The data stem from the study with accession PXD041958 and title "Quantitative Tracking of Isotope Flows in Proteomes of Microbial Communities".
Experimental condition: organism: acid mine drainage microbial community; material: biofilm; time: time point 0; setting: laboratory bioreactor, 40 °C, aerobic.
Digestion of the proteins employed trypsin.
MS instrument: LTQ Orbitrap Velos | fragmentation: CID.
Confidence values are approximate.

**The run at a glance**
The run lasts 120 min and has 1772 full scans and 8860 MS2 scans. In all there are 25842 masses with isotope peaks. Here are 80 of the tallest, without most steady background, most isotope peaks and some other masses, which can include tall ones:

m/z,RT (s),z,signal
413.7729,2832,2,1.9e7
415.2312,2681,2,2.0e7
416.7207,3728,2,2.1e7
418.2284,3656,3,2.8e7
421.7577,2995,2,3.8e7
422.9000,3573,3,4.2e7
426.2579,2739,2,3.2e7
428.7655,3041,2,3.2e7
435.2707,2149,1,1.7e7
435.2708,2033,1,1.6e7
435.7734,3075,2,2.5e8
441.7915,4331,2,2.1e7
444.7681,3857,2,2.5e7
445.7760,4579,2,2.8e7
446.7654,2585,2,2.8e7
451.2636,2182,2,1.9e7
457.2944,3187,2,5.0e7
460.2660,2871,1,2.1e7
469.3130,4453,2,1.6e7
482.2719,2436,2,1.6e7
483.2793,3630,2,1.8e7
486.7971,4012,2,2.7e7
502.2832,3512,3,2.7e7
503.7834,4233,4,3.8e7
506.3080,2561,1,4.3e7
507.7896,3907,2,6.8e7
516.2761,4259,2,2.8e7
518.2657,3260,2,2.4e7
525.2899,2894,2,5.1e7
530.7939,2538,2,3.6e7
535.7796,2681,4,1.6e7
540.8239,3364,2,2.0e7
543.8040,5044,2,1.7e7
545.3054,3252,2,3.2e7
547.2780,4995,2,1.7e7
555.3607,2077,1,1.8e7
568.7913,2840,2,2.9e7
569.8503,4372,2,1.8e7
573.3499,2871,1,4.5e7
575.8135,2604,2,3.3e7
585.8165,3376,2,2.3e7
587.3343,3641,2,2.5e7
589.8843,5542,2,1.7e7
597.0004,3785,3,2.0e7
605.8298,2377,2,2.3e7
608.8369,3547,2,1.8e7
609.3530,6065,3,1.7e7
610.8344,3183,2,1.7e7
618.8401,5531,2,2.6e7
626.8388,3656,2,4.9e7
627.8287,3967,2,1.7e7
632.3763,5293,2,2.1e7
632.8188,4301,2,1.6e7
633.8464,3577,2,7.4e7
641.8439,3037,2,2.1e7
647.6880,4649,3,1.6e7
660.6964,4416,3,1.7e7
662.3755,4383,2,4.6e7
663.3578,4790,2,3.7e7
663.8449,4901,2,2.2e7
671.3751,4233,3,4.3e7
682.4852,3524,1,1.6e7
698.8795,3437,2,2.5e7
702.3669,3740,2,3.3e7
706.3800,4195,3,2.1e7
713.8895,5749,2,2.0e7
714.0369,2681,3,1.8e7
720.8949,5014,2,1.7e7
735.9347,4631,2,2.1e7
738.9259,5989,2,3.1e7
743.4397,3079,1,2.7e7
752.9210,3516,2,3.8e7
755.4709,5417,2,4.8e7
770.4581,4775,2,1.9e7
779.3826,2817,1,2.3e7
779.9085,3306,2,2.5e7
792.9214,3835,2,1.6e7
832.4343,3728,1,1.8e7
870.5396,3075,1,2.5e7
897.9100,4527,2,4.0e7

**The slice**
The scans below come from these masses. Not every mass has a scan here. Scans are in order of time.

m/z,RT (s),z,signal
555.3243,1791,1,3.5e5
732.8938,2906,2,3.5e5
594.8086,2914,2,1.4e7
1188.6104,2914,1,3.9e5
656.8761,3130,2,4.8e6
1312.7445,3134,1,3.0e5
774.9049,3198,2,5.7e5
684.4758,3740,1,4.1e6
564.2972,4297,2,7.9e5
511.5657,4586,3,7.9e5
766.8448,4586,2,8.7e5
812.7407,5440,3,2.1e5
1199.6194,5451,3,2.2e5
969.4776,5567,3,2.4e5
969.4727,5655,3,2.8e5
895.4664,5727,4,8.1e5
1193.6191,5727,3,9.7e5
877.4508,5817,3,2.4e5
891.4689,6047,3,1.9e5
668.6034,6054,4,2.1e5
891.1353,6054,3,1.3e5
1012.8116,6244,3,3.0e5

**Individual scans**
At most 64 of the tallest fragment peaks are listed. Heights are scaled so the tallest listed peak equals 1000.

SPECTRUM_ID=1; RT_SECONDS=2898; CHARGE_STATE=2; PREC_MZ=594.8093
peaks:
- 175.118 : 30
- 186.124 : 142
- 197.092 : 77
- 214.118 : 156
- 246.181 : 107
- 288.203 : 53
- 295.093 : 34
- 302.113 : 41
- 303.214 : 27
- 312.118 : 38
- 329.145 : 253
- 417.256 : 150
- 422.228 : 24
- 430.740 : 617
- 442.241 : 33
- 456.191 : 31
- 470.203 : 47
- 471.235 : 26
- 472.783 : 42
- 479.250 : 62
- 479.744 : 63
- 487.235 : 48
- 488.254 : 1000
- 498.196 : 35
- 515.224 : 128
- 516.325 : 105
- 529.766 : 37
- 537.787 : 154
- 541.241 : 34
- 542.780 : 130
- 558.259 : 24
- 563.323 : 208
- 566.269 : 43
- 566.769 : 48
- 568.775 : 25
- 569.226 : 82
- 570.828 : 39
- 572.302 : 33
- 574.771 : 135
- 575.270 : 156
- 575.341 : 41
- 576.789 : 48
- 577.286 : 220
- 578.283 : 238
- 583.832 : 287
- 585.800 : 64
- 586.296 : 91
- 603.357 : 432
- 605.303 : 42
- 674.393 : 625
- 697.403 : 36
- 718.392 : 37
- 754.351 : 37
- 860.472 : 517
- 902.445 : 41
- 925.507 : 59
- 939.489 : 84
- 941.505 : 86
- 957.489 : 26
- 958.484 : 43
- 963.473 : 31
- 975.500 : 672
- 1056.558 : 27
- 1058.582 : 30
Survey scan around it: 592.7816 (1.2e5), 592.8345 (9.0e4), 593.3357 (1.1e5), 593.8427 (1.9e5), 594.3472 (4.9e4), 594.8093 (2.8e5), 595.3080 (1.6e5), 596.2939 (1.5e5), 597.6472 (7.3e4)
Hits: {"NVDWASVNKR": "confident, 99%"}
Marked peaks: 175.118 [y1], 186.124 [a2], 197.092 [b2-NH3], 214.118 [b2], 302.113 [DW internal], 303.214 [y2], 312.118 [b3-NH3], 329.145 [b3], 417.256 [y3], 422.228 [y7-NH3(2+)], 430.740 [y7(2+)], 479.250 [y8-H2O(2+)], 479.744 [y8-NH3(2+)], 488.254 [y8(2+)], 498.196 [b4-NH3], 515.224 [b4], 516.325 [y4], 537.787 [y9(2+)], 585.800 [parent-H2O(2+)], 586.296 [parent-NH3(2+)], 603.357 [y5], 674.393 [y6], 754.351 [b7-H2O], 860.472 [y7], 957.489 [y8-H2O], 975.500 [y8], 1056.558 [y9-H2O]

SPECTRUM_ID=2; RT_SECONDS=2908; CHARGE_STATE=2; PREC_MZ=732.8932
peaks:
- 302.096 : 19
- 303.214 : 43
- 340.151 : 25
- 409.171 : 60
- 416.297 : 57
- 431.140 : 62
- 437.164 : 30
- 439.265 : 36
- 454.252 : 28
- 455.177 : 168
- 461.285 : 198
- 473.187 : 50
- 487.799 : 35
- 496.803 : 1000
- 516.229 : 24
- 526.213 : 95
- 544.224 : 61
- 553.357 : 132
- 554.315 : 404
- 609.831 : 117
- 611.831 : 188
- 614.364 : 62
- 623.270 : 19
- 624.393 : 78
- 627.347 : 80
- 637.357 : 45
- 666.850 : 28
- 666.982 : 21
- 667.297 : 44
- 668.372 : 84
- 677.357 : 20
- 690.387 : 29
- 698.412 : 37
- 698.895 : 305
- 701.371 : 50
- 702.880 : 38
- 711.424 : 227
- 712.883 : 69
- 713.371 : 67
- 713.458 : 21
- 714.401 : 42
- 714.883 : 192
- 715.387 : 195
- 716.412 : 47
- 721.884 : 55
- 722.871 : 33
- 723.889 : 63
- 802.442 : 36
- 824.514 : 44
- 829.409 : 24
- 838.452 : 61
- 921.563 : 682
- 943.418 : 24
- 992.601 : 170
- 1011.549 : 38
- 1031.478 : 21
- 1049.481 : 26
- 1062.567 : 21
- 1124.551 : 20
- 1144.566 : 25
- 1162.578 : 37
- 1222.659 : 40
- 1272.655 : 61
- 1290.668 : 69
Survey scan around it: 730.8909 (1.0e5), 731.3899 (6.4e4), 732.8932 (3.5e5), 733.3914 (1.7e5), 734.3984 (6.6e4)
Hits: {"EIDDAPISAHIKR": "confident, 99%"}
Marked peaks: 302.096 [DDA internal], 303.214 [y2], 340.151 [b3-H2O], 416.297 [y3], 455.177 [b4-H2O], 461.285 [y8(2+)], 473.187 [b4], 487.799 [y9-H2O(2+)], 496.803 [y9(2+)], 516.229 [a5], 526.213 [b5-H2O], 544.224 [b5], 553.357 [y4], 554.315 [y10(2+)], 611.831 [y11(2+)], 623.270 [b6-H2O], 624.393 [y5], 668.372 [y12(2+)], 711.424 [y6], 723.889 [parent-H2O(2+)], 824.514 [y7], 921.563 [y8], 992.601 [y9], 1031.478 [b10-H2O], 1049.481 [b10], 1144.566 [b11-H2O], 1162.578 [b11], 1222.659 [y11], 1272.655 [b12-H2O], 1290.668 [b12]

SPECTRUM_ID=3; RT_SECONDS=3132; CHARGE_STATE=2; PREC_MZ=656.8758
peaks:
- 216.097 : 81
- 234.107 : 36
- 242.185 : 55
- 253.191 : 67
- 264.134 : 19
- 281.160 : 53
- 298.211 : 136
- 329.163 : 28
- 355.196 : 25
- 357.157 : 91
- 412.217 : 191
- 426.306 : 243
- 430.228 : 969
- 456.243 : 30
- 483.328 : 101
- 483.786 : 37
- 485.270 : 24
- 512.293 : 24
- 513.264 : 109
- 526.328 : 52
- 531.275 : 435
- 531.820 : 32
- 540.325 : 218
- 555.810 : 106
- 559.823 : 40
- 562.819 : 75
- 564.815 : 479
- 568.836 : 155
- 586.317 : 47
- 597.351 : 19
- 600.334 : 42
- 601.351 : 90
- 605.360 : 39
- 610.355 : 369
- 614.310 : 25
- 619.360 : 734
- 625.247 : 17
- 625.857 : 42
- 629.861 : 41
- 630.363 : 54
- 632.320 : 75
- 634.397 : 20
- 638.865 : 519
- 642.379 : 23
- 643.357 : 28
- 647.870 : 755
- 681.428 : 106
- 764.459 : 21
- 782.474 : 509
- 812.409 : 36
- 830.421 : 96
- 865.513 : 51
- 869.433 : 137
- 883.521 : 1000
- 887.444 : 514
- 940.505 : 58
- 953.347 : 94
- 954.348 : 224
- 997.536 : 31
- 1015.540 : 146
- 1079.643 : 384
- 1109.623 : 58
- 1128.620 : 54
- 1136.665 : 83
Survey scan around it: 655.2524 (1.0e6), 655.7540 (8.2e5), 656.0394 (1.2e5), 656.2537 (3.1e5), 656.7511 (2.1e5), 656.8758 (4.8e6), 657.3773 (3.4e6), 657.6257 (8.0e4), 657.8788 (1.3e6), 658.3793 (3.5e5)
Hits: {"IAIKGPTTTPVGTG": "confident, 99%"}
Marked peaks: 216.097 [y3-H2O], 234.107 [y3], 242.185 [IK internal], 298.211 [b3], 355.196 [TPVG internal], 412.217 [y5-H2O], 426.306 [b4], 430.228 [y5], 483.328 [b5], 513.264 [y6-H2O], 531.275 [y6], 540.325 [b11(2+)], 555.810 [y12-H2O(2+)], 564.815 [y12(2+)], 568.836 [b12(2+)], 600.334 [y13(2+)], 610.355 [b13-H2O(2+)], 614.310 [y7-H2O], 619.360 [b13(2+)], 632.320 [y7], 647.870 [parent-H2O(2+)], 681.428 [b7], 764.459 [b8-H2O], 782.474 [b8], 812.409 [y9-H2O], 830.421 [y9], 865.513 [b9-H2O], 869.433 [y10-H2O], 883.521 [b9], 887.444 [y10], 997.536 [y11-H2O], 1015.540 [y11], 1079.643 [b11], 1128.620 [y12], 1136.665 [b12]

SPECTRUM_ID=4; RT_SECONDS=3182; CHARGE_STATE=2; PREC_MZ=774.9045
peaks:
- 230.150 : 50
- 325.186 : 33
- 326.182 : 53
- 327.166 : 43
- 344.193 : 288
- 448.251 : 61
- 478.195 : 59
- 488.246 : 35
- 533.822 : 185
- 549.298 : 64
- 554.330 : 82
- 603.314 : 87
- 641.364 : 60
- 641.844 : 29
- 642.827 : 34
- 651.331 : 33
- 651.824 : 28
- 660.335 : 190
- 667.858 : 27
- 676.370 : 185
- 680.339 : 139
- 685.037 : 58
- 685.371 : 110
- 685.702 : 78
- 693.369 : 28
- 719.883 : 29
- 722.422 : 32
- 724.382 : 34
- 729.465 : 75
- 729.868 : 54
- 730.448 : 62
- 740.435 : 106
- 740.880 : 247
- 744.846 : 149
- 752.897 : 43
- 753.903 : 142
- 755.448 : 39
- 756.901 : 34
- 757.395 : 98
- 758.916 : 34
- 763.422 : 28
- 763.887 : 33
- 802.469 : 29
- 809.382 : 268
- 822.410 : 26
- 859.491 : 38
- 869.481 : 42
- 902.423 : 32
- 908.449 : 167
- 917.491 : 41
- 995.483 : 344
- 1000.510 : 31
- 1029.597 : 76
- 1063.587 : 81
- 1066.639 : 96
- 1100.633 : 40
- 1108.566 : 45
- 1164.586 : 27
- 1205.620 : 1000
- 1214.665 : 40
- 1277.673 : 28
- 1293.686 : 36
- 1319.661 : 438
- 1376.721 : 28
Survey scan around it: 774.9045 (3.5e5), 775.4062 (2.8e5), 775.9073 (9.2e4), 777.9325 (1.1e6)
Hits: {"TKNPISVEMTTTAR": "confident, 99%"}
Marked peaks: 230.150 [b2], 325.186 [NPI internal], 326.182 [b3-H2O], 327.166 [b3-NH3], 344.193 [b3], 448.251 [y4], 549.298 [y5], 554.330 [b5], 603.314 [y11(2+)], 641.364 [b6], 651.331 [y12-H2O(2+)], 651.824 [y12-NH3(2+)], 660.335 [y12(2+)], 680.339 [y6], 722.422 [b7-H2O], 724.382 [y13(2+)], 740.435 [b7], 809.382 [y7], 869.481 [b8], 908.449 [y8], 995.483 [y9], 1000.510 [b9], 1108.566 [y10], 1205.620 [y11], 1319.661 [y12]

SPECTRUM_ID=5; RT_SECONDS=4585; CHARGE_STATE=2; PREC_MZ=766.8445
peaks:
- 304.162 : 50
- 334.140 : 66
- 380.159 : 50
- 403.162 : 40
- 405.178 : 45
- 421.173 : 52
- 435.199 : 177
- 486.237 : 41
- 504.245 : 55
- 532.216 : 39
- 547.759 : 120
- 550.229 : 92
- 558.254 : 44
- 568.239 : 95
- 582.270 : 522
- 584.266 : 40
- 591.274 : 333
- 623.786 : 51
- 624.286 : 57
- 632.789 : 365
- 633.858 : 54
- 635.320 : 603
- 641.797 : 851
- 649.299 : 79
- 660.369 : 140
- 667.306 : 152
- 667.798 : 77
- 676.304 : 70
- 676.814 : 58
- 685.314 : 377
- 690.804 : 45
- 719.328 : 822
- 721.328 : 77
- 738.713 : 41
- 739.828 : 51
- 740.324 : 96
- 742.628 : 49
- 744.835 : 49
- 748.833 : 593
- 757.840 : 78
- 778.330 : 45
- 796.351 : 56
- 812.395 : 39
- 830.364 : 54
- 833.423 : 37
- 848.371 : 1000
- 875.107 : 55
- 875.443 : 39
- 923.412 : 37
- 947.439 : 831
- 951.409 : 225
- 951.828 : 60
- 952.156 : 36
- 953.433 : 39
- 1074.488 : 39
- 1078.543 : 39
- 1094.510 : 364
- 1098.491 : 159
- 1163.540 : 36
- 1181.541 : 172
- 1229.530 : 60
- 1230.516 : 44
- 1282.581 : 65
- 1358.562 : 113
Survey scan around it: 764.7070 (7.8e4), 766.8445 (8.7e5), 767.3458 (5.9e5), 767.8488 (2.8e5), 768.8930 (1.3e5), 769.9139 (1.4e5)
Hits: {"YSTSFVEHFMER": "confident, 99%"}
Marked peaks: 304.162 [y2], 334.140 [b3-H2O], 421.173 [b4-H2O], 435.199 [y3], 547.759 [y8(2+)], 568.239 [b5-H2O], 582.270 [y4], 591.274 [y9(2+)], 632.789 [y10-H2O(2+)], 641.797 [y10(2+)], 667.306 [b6-H2O], 676.304 [y11-H2O(2+)], 685.314 [b6], 719.328 [y5], 757.840 [parent-H2O(2+)], 796.351 [b7-H2O], 830.364 [y6-H2O], 848.371 [y6], 947.439 [y7], 951.409 [b8], 1094.510 [y8], 1098.491 [b9], 1163.540 [y9-H2O], 1181.541 [y9], 1229.530 [b10], 1282.581 [y10], 1358.562 [b11]

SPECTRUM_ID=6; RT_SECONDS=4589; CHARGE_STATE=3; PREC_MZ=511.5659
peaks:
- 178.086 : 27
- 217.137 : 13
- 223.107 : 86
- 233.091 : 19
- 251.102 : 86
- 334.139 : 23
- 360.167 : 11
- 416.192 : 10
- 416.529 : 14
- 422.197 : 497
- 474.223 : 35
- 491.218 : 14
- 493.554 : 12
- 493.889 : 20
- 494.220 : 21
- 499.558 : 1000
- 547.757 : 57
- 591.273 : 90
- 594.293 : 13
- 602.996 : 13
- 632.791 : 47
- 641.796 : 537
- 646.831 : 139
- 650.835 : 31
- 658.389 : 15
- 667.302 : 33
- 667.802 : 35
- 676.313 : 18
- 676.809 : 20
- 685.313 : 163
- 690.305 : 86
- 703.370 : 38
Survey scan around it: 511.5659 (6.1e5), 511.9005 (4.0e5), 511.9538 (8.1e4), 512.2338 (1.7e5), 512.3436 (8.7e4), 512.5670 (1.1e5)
The same neutral mass as scan 5, at another charge and at about the same time. Shared peaks include scan 5's b6, y8(2+), y9(2+) and y10(2+).
Hits: {"YSTSFVEHFMER": "confident, 99%"}
Marked peaks: 223.107 [a2], 233.091 [b2-H2O], 251.102 [b2], 334.139 [b3-H2O], 360.167 [y5(2+)], 474.223 [y7(2+)], 547.757 [y8(2+)], 591.273 [y9(2+)], 632.791 [y10-H2O(2+)], 641.796 [y10(2+)], 667.302 [b6-H2O], 676.313 [y11-H2O(2+)], 676.809 [y11-H2O(2+)+i], 685.313 [b6]

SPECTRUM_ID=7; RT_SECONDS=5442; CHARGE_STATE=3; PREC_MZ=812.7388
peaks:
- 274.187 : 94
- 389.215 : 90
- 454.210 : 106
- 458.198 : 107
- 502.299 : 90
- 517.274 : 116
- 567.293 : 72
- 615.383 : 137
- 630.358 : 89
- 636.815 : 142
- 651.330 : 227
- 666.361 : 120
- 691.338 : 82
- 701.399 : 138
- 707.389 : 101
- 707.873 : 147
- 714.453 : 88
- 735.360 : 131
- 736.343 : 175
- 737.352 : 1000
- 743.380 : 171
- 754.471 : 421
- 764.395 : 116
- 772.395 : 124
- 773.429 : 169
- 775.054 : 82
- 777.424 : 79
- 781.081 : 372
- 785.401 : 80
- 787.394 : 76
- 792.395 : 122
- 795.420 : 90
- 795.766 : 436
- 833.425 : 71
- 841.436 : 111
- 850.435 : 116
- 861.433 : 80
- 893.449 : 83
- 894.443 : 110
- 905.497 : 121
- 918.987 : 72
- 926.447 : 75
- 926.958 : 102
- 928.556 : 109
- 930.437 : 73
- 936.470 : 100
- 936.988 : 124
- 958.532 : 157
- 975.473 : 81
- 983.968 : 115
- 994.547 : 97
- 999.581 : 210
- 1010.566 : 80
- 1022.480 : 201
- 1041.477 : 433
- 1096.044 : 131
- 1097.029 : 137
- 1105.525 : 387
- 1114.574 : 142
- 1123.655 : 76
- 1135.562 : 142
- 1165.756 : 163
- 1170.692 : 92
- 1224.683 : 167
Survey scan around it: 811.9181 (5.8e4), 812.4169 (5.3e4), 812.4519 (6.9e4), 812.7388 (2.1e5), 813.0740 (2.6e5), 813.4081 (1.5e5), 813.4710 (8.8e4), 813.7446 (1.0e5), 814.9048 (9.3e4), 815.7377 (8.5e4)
Hits: {"LIKDDMFTSIHIEEFELEAR": "confident, 99%"}
Marked peaks: 636.815 [y10(2+)], 651.330 [b11(2+)], 707.873 [b12(2+)], 737.352 [y18(3+)], 764.395 [y6], 772.395 [b13(2+)], 787.394 [y13(2+)], 926.447 [y15(2+)], 983.968 [y16(2+)], 1022.480 [y8], 1041.477 [y17(2+)], 1096.044 [b18(2+)], 1105.525 [y18(2+)], 1135.562 [y9]

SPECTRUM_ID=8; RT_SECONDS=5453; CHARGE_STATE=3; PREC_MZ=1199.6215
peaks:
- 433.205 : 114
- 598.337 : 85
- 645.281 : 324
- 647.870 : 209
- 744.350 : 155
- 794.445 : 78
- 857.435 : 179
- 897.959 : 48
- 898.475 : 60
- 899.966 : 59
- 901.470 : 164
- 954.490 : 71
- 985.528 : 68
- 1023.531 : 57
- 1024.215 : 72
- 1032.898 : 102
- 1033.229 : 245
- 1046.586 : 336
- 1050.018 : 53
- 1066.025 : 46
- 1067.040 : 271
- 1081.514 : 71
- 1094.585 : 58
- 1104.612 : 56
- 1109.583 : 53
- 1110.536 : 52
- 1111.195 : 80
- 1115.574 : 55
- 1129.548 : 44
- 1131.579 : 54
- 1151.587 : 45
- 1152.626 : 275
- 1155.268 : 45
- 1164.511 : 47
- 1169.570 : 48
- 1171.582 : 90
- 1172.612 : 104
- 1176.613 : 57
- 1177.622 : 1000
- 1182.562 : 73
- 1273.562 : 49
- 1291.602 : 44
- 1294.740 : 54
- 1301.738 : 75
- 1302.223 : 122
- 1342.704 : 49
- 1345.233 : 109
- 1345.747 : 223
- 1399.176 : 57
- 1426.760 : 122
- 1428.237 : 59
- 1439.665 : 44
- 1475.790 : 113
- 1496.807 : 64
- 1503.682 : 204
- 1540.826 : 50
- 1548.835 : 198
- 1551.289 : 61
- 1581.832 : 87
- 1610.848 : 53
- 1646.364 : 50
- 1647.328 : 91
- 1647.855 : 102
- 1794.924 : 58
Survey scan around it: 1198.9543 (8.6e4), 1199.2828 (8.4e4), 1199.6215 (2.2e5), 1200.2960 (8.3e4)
Hits: {"SYTM(+15.99)PFYSGLKPN(+0.98)GVVLINSDVPIKLVPDEER isolated at M+2": "fairly confident, 90%"}
Marked peaks: 433.205 [y3], 598.337 [y10(2+)], 645.281 [y5], 647.870 [y11(2+)], 744.350 [y6], 857.435 [y7], 985.528 [y8], 1046.586 [y19(2+)], 1050.018 [b19(2+)], 1152.626 [y21(2+)], 1177.622 [parent-CH4SO(3+)], 1291.602 [b11], 1294.740 [y11], 1301.738 [y24(2+)], 1345.233 [y25(2+)], 1426.760 [y26(2+)], 1475.790 [b27(2+)], 1496.807 [y13], 1503.682 [b13], 1548.835 [y28(2+)], 1581.832 [b29(2+)], 1610.848 [y14], 1646.364 [b30(2+)]

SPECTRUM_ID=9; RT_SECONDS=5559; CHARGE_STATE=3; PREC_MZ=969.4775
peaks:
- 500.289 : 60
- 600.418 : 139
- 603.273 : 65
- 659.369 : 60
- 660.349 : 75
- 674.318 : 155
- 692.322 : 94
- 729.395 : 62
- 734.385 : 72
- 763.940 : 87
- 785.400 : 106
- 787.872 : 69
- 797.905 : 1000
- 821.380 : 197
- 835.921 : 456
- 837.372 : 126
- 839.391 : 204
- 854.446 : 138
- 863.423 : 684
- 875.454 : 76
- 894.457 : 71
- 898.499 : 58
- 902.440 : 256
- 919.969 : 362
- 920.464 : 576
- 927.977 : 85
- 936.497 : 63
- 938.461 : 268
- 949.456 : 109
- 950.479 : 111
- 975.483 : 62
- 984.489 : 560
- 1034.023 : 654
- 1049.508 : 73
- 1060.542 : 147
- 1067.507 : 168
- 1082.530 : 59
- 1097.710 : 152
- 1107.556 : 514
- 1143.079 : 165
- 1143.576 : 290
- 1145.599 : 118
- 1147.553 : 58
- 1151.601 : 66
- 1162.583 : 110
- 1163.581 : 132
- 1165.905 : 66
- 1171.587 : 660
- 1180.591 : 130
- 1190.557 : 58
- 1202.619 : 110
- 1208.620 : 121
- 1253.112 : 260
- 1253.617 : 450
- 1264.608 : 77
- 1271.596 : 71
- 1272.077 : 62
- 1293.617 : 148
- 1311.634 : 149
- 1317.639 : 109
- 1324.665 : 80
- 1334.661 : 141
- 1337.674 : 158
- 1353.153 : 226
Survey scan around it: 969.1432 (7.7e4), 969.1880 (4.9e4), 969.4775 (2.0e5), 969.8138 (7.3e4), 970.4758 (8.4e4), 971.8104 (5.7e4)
Hits: {"TVAEYGAFVEIMPGTTGLCHVSQLEPR isolated at M+1": "fairly confident, 90%"}
Marked peaks: 603.273 [b6-H2O], 674.318 [b7-H2O], 692.322 [b7], 729.395 [y6], 797.905 [y15(2+)], 821.380 [b8-H2O], 839.391 [b8], 863.423 [y16(2+)], 902.440 [y25(3+)], 919.969 [y17(2+)], 920.464 [b9-H2O], 938.461 [b9], 975.483 [y18-H2O(2+)], 984.489 [y18(2+)], 1034.023 [y19(2+)], 1049.508 [b10-H2O], 1067.507 [b10], 1107.556 [y20(2+)], 1143.079 [y21(2+)], 1143.576 [y21(2+)+i], 1162.583 [b11-H2O], 1163.581 [b11-H2O+i], 1171.587 [y22(2+)], 1180.591 [b11], 1253.112 [b24(2+)], 1253.617 [b24(2+)+i], 1293.617 [b12-H2O], 1311.634 [b12], 1317.639 [b25(2+)], 1353.153 [y25(2+)]

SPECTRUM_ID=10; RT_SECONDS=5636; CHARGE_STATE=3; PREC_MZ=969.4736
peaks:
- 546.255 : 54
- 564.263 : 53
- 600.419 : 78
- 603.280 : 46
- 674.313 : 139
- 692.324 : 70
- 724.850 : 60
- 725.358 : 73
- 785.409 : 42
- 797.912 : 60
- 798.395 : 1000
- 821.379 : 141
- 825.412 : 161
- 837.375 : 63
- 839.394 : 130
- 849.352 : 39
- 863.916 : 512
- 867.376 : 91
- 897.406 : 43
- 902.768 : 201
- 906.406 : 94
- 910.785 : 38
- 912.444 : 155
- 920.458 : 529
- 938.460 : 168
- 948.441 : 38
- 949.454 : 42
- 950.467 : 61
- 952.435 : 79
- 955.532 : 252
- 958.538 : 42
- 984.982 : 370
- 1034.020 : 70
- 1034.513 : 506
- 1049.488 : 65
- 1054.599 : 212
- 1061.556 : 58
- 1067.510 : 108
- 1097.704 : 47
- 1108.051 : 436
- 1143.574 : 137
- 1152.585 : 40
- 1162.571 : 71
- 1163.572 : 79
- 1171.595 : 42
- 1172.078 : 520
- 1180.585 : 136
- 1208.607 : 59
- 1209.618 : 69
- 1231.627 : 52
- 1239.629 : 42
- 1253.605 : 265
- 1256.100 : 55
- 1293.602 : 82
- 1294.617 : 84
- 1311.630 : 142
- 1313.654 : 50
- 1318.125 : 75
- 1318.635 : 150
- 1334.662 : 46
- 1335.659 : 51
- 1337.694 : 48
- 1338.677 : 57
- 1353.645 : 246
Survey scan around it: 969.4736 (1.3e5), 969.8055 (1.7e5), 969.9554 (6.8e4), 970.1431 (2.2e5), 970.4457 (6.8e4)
Hits: {"TVAEYGAFVEIMPGTTGLCHVSQ(+0.98)LEPR": "leaning, 80%", "something unlisted": "doubtful, 20%"}
Marked peaks: 546.255 [b5-H2O], 564.263 [b5], 603.280 [b6-H2O], 674.313 [b7-H2O], 692.324 [b7], 798.395 [y15(2+)], 821.379 [b8-H2O], 839.394 [b8], 863.916 [y16(2+)], 902.768 [y25(3+)], 920.458 [y17(2+)], 938.460 [b9], 984.982 [y18(2+)], 1034.513 [y19(2+)], 1049.488 [b10-H2O], 1067.510 [b10], 1108.051 [y20(2+)], 1143.574 [y21(2+)], 1162.571 [b11-H2O], 1163.572 [y22-NH3(2+)], 1172.078 [y22(2+)], 1180.585 [b11], 1253.605 [b24(2+)], 1311.630 [b12], 1318.125 [b25(2+)], 1318.635 [b25(2+)+i], 1353.645 [y25(2+)]

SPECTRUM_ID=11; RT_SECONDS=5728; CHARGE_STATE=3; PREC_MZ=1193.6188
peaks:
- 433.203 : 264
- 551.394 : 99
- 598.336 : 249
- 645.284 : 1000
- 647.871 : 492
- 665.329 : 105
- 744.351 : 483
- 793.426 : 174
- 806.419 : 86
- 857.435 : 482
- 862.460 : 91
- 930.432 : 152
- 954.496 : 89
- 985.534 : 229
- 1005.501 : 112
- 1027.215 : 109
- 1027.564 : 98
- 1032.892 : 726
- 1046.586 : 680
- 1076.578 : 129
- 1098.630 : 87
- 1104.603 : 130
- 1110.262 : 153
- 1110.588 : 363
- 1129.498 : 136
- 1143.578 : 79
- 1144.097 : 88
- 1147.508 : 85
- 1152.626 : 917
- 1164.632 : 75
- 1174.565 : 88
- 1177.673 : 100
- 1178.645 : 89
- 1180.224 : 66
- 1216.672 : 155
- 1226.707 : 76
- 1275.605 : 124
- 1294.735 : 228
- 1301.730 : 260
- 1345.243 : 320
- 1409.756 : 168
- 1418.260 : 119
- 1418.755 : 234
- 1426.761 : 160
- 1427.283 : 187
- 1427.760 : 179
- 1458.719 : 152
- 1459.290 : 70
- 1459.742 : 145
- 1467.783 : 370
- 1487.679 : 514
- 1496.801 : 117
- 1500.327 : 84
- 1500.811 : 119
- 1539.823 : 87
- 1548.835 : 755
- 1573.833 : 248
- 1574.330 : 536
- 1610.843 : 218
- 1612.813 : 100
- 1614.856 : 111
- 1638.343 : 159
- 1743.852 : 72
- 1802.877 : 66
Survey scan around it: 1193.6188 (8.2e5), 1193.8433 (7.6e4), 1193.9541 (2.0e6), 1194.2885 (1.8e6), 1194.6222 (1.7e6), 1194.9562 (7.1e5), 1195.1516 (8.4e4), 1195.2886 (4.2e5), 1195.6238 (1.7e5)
Hits: {"SYTMPFYSGLKPN(+0.98)GVVLINSDVPIKLVPDEER": "confident, 99%"}
Marked peaks: 433.203 [y3], 551.394 [PIKLV internal], 598.336 [y10(2+)], 645.284 [y5], 647.871 [y11(2+)], 665.329 [PFYSGL internal], 744.351 [y6], 857.435 [y7], 862.460 [y15(2+)], 985.534 [y8], 1046.586 [y19(2+)], 1076.578 [y29(3+)], 1098.630 [y9], 1129.498 [b10-H2O], 1144.097 [y21-NH3(2+)], 1147.508 [b10], 1152.626 [y21(2+)], 1177.673 [y10-H2O], 1178.645 [y10-NH3], 1216.672 [y22(2+)], 1275.605 [b11], 1294.735 [y11], 1301.730 [y24(2+)], 1345.243 [y25(2+)], 1409.756 [y12], 1418.260 [b26(2+)], 1418.755 [b26(2+)+i], 1426.761 [y26(2+)], 1459.290 [b27-NH3(2+)], 1467.783 [b27(2+)], 1487.679 [b13], 1496.801 [y13], 1500.327 [y27(2+)], 1539.823 [y28-H2O(2+)], 1548.835 [y28(2+)], 1573.833 [b29(2+)], 1574.330 [b29(2+)+i], 1610.843 [y14], 1638.343 [b30(2+)]

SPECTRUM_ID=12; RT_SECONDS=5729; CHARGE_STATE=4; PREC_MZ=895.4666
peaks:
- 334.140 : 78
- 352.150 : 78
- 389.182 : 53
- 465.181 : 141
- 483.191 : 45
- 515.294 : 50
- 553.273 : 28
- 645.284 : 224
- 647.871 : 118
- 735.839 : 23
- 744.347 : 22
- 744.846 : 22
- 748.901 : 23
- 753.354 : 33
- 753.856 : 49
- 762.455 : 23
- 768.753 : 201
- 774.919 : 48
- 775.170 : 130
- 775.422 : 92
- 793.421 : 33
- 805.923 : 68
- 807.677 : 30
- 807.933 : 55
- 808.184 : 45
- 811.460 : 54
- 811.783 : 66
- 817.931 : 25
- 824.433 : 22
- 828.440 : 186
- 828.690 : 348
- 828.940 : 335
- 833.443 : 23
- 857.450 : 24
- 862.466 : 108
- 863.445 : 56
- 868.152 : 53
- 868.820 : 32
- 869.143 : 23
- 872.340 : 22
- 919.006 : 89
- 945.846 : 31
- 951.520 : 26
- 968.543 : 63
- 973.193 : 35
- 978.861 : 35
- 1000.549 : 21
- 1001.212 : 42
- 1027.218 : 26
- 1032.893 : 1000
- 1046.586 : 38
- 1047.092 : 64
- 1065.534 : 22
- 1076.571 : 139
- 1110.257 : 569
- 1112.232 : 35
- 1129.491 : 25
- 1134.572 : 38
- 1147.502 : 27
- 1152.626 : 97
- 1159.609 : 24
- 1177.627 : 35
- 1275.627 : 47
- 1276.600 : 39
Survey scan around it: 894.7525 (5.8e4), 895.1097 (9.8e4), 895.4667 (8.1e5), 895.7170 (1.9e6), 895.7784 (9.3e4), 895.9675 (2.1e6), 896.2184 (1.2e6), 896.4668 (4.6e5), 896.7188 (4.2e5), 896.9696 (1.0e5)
Same neutral mass as scan 11, in a different charge state and at about the same time. Shared peaks include scan 11's b10, y5, y6, y11(2+), y15(2+), y19(2+), y21(2+) and y29(3+).
Hits: {"SYTMPFYSGLKPN(+0.98)GVVLINSDVPIKLVPDEER": "fairly confident, 95%"}
Marked peaks: 334.140 [b3-H2O], 352.150 [b3], 465.181 [b4-H2O], 483.191 [b4], 645.284 [y5], 647.871 [y11(2+)], 735.839 [b13-NH3(2+)], 744.347 [y6], 748.901 [y13(2+)], 768.753 [y21(3+)], 805.923 [y14(2+)], 807.677 [y29(4+)], 807.933 [y29(4+)+i], 808.184 [y29(4+)+2i], 811.460 [y22(3+)], 862.466 [y15(2+)], 868.152 [y24(3+)], 919.006 [y16(2+)], 945.846 [b26(3+)], 951.520 [y26(3+)], 968.543 [y17(2+)], 978.861 [b27(3+)], 1000.549 [y27(3+)], 1032.893 [y28(3+)], 1046.586 [y19(2+)], 1047.092 [y19(2+)+i], 1076.571 [y29(3+)], 1110.257 [y30(3+)], 1129.491 [b10-H2O], 1147.502 [b10], 1152.626 [y21(2+)]

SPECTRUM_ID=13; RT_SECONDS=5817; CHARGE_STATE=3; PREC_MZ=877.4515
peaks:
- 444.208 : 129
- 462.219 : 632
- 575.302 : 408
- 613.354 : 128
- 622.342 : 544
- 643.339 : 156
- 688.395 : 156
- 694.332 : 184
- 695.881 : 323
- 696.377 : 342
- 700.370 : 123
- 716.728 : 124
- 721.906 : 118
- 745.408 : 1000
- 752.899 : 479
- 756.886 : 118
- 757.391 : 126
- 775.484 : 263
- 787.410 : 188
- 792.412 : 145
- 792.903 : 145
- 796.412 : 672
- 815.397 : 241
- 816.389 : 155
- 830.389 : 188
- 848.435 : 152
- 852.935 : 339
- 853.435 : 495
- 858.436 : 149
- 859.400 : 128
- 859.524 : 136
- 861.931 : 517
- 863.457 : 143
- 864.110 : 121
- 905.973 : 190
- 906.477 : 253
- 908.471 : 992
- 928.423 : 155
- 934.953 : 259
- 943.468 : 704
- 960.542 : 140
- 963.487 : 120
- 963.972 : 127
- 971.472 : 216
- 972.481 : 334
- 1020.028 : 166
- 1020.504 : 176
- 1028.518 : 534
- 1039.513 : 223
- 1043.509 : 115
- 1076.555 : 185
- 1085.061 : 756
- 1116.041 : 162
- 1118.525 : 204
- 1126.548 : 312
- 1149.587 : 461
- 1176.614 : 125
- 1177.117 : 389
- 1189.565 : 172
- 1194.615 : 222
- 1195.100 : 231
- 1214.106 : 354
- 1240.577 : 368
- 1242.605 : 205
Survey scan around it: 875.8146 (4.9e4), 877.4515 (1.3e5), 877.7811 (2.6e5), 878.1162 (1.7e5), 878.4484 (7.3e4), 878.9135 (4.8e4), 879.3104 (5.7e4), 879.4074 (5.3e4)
Hits: {"LIVAAGHIPGENAFNSMYGLIEEGK": "fairly confident, 90%"}
Marked peaks: 444.208 [y4-H2O], 462.219 [y4], 575.302 [y5], 622.342 [b13(2+)], 688.395 [y6], 694.332 [y12(2+)], 695.881 [b14(2+)], 696.377 [b14(2+)+i], 745.408 [y7], 752.899 [b15(2+)], 775.484 [b8], 787.410 [b16-H2O(2+)], 796.412 [b16(2+)], 852.935 [b17-H2O(2+)], 853.435 [b17-NH3(2+)], 861.931 [b17(2+)], 908.471 [y8], 928.423 [y17(2+)], 934.953 [b18-NH3(2+)], 943.468 [b18(2+)], 1028.518 [b20(2+)], 1039.513 [y9], 1076.555 [b21-NH3(2+)], 1085.061 [b21(2+)], 1126.548 [y10], 1149.587 [b22(2+)], 1214.106 [b23(2+)], 1240.577 [y11], 1242.605 [b24(2+)]

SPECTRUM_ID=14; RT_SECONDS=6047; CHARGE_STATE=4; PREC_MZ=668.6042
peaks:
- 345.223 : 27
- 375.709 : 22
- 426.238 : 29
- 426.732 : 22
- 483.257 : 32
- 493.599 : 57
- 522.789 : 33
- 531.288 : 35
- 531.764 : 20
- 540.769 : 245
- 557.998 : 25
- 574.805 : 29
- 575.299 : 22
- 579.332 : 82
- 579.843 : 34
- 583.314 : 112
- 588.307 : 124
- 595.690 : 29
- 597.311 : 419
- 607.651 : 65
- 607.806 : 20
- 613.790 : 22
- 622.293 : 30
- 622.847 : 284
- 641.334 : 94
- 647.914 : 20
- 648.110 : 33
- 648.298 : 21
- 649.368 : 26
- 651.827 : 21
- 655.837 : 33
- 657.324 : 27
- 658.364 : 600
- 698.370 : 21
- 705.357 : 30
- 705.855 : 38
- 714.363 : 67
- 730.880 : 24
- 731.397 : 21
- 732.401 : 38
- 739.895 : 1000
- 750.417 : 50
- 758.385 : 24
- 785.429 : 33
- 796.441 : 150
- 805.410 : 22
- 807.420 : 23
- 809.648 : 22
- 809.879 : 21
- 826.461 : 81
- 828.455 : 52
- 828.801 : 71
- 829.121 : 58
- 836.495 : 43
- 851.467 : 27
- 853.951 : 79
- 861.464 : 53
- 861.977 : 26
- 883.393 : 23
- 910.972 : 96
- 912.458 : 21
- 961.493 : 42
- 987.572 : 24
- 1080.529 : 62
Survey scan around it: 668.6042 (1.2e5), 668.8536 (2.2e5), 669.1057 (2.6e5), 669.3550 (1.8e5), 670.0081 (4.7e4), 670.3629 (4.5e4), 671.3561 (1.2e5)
Hits: {"LIHAESVTNDLYASLDLAVDKLDR": "fairly confident, 90%"}
Marked peaks: 375.709 [b7(2+)], 426.238 [b8(2+)], 483.257 [b9(2+)], 493.599 [y13(3+)], 522.789 [y9(2+)], 531.288 [y14(3+)], 531.764 [b10-H2O(2+)], 540.769 [b10(2+)], 579.332 [y10(2+)], 588.307 [b11-H2O(2+)], 597.311 [b11(2+)], 607.651 [y16(3+)], 622.847 [y11(2+)], 641.334 [y17(3+)], 649.368 [y12-H2O(2+)], 658.364 [y12(2+)], 705.357 [b13-H2O(2+)], 705.855 [b13-NH3(2+)], 714.363 [b13(2+)], 732.401 [b7-H2O], 739.895 [y13(2+)], 750.417 [b7], 796.441 [y14(2+)], 805.410 [b15-H2O(2+)], 851.467 [b8], 853.951 [y15(2+)], 910.972 [y16(2+)], 961.493 [y17(2+)], 1080.529 [b10]

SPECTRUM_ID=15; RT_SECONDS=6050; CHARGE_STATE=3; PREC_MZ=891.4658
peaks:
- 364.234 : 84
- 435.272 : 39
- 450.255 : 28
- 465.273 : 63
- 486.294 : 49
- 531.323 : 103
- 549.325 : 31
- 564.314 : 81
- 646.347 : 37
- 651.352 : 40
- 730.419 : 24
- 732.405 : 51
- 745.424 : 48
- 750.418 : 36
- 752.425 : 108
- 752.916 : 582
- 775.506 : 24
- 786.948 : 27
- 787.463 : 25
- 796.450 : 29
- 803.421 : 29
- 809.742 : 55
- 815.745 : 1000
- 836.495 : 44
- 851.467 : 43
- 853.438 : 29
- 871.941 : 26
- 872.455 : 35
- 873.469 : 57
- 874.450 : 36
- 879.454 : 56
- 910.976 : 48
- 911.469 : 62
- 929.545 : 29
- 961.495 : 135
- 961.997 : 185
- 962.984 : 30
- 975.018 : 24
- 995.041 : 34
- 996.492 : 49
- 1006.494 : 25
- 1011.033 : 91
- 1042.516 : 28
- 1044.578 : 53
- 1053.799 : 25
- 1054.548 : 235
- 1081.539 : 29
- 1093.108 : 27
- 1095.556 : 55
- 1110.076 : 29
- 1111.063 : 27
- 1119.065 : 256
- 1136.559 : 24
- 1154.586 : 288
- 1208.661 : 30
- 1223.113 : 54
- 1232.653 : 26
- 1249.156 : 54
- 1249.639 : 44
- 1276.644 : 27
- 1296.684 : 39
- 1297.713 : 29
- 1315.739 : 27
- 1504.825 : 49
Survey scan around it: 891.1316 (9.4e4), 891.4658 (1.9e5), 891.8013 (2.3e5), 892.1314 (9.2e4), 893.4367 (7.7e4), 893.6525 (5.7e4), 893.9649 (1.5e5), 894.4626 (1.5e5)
Hits: {"LIHAESVTNDLYASLDLAVDKLDR isolated at M+1": "confident, 99%"}
Marked peaks: 364.234 [b3], 435.272 [b4], 465.273 [y8(2+)], 531.323 [y4], 564.314 [b5], 646.347 [y5], 651.352 [b6], 732.405 [b7-H2O], 745.424 [y6], 750.418 [b7], 796.450 [y14(2+)], 815.745 [y22(3+)], 851.467 [b8], 853.438 [y23(3+)], 871.941 [b16(2+)], 910.976 [y16(2+)], 929.545 [y8], 961.495 [y17(2+)], 961.997 [y17(2+)+i], 1011.033 [y18(2+)], 1044.578 [y9], 1054.548 [y19(2+)], 1110.076 [y20-H2O(2+)], 1119.065 [y20(2+)], 1154.586 [y21(2+)], 1223.113 [y22(2+)], 1249.156 [b23(2+)], 1297.713 [y12-H2O], 1315.739 [y12]

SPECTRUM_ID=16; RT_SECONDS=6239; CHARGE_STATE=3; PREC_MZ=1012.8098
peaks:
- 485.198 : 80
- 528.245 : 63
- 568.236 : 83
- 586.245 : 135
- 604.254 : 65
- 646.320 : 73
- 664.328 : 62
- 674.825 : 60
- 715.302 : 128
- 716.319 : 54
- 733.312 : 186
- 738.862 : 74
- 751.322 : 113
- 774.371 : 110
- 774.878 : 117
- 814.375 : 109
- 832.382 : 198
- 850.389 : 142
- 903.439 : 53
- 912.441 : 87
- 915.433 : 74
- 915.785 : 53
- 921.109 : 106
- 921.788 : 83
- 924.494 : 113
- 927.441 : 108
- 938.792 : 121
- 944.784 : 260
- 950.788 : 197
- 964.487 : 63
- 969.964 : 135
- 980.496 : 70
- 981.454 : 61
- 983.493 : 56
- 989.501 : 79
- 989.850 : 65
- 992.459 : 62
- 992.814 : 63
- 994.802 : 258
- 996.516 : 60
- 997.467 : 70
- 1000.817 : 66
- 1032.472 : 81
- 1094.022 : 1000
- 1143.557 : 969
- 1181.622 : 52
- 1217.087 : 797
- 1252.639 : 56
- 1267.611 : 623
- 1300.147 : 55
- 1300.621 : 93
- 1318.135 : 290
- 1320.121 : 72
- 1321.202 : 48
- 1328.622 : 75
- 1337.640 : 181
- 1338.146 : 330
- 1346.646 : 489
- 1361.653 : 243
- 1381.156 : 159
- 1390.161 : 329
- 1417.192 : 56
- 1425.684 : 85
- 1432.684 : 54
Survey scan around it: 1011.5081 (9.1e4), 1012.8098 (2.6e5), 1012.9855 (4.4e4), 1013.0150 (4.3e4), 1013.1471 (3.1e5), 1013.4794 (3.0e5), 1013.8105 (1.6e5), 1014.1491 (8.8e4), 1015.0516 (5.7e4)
Hits: {"ADASGTTFVFTDYLAQTSKEWNEEIGR": "confident, 99%"}
Marked peaks: 485.198 [b6-H2O], 586.245 [b7-H2O], 604.254 [b7], 674.825 [y11(2+)], 733.312 [b8-H2O], 738.862 [y12(2+)], 751.322 [b8], 774.371 [y13(2+)], 774.878 [y13(2+)+i], 832.382 [b9-H2O], 850.389 [b9], 903.439 [y7], 912.441 [y15(2+)], 950.788 [y25(3+)], 969.964 [y16(2+)], 997.467 [b10], 1032.472 [y8], 1094.022 [y18(2+)], 1143.557 [y19(2+)], 1217.087 [y20(2+)], 1267.611 [y21(2+)], 1318.135 [y22(2+)], 1337.640 [y23-H2O(2+)], 1338.146 [y23-NH3(2+)], 1346.646 [y23(2+)], 1381.156 [y24-H2O(2+)], 1390.161 [y24(2+)], 1417.192 [y25-NH3(2+)], 1425.684 [y25(2+)]

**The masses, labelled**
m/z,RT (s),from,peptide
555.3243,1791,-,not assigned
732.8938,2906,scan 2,EIDDAPISAHIKR
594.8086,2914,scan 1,NVDWASVNKR
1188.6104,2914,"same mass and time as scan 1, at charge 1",NVDWASVNKR
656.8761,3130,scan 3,IAIKGPTTTPVGTG
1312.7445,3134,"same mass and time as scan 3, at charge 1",IAIKGPTTTPVGTG
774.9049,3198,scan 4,TKNPISVEMTTTAR
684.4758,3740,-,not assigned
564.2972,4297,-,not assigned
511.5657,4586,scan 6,YSTSFVEHFMER
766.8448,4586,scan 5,YSTSFVEHFMER
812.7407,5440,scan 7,LIKDDMFTSIHIEEFELEAR
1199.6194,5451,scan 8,SYTM(+15.99)PFYSGLKPN(+0.98)GVVLINSDVPIKLVPDEER isolated at M+2
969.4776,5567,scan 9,TVAEYGAFVEIMPGTTGLCHVSQLEPR isolated at M+1
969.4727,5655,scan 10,TVAEYGAFVEIMPGTTGLCHVSQ(+0.98)LEPR (uncertain)
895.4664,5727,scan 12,SYTMPFYSGLKPN(+0.98)GVVLINSDVPIKLVPDEER
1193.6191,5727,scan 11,SYTMPFYSGLKPN(+0.98)GVVLINSDVPIKLVPDEER
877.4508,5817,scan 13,LIVAAGHIPGENAFNSMYGLIEEGK
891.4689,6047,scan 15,LIHAESVTNDLYASLDLAVDKLDR isolated at M+1
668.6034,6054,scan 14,LIHAESVTNDLYASLDLAVDKLDR
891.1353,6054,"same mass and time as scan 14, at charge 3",LIHAESVTNDLYASLDLAVDKLDR
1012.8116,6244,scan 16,ADASGTTFVFTDYLAQTSKEWNEEIGR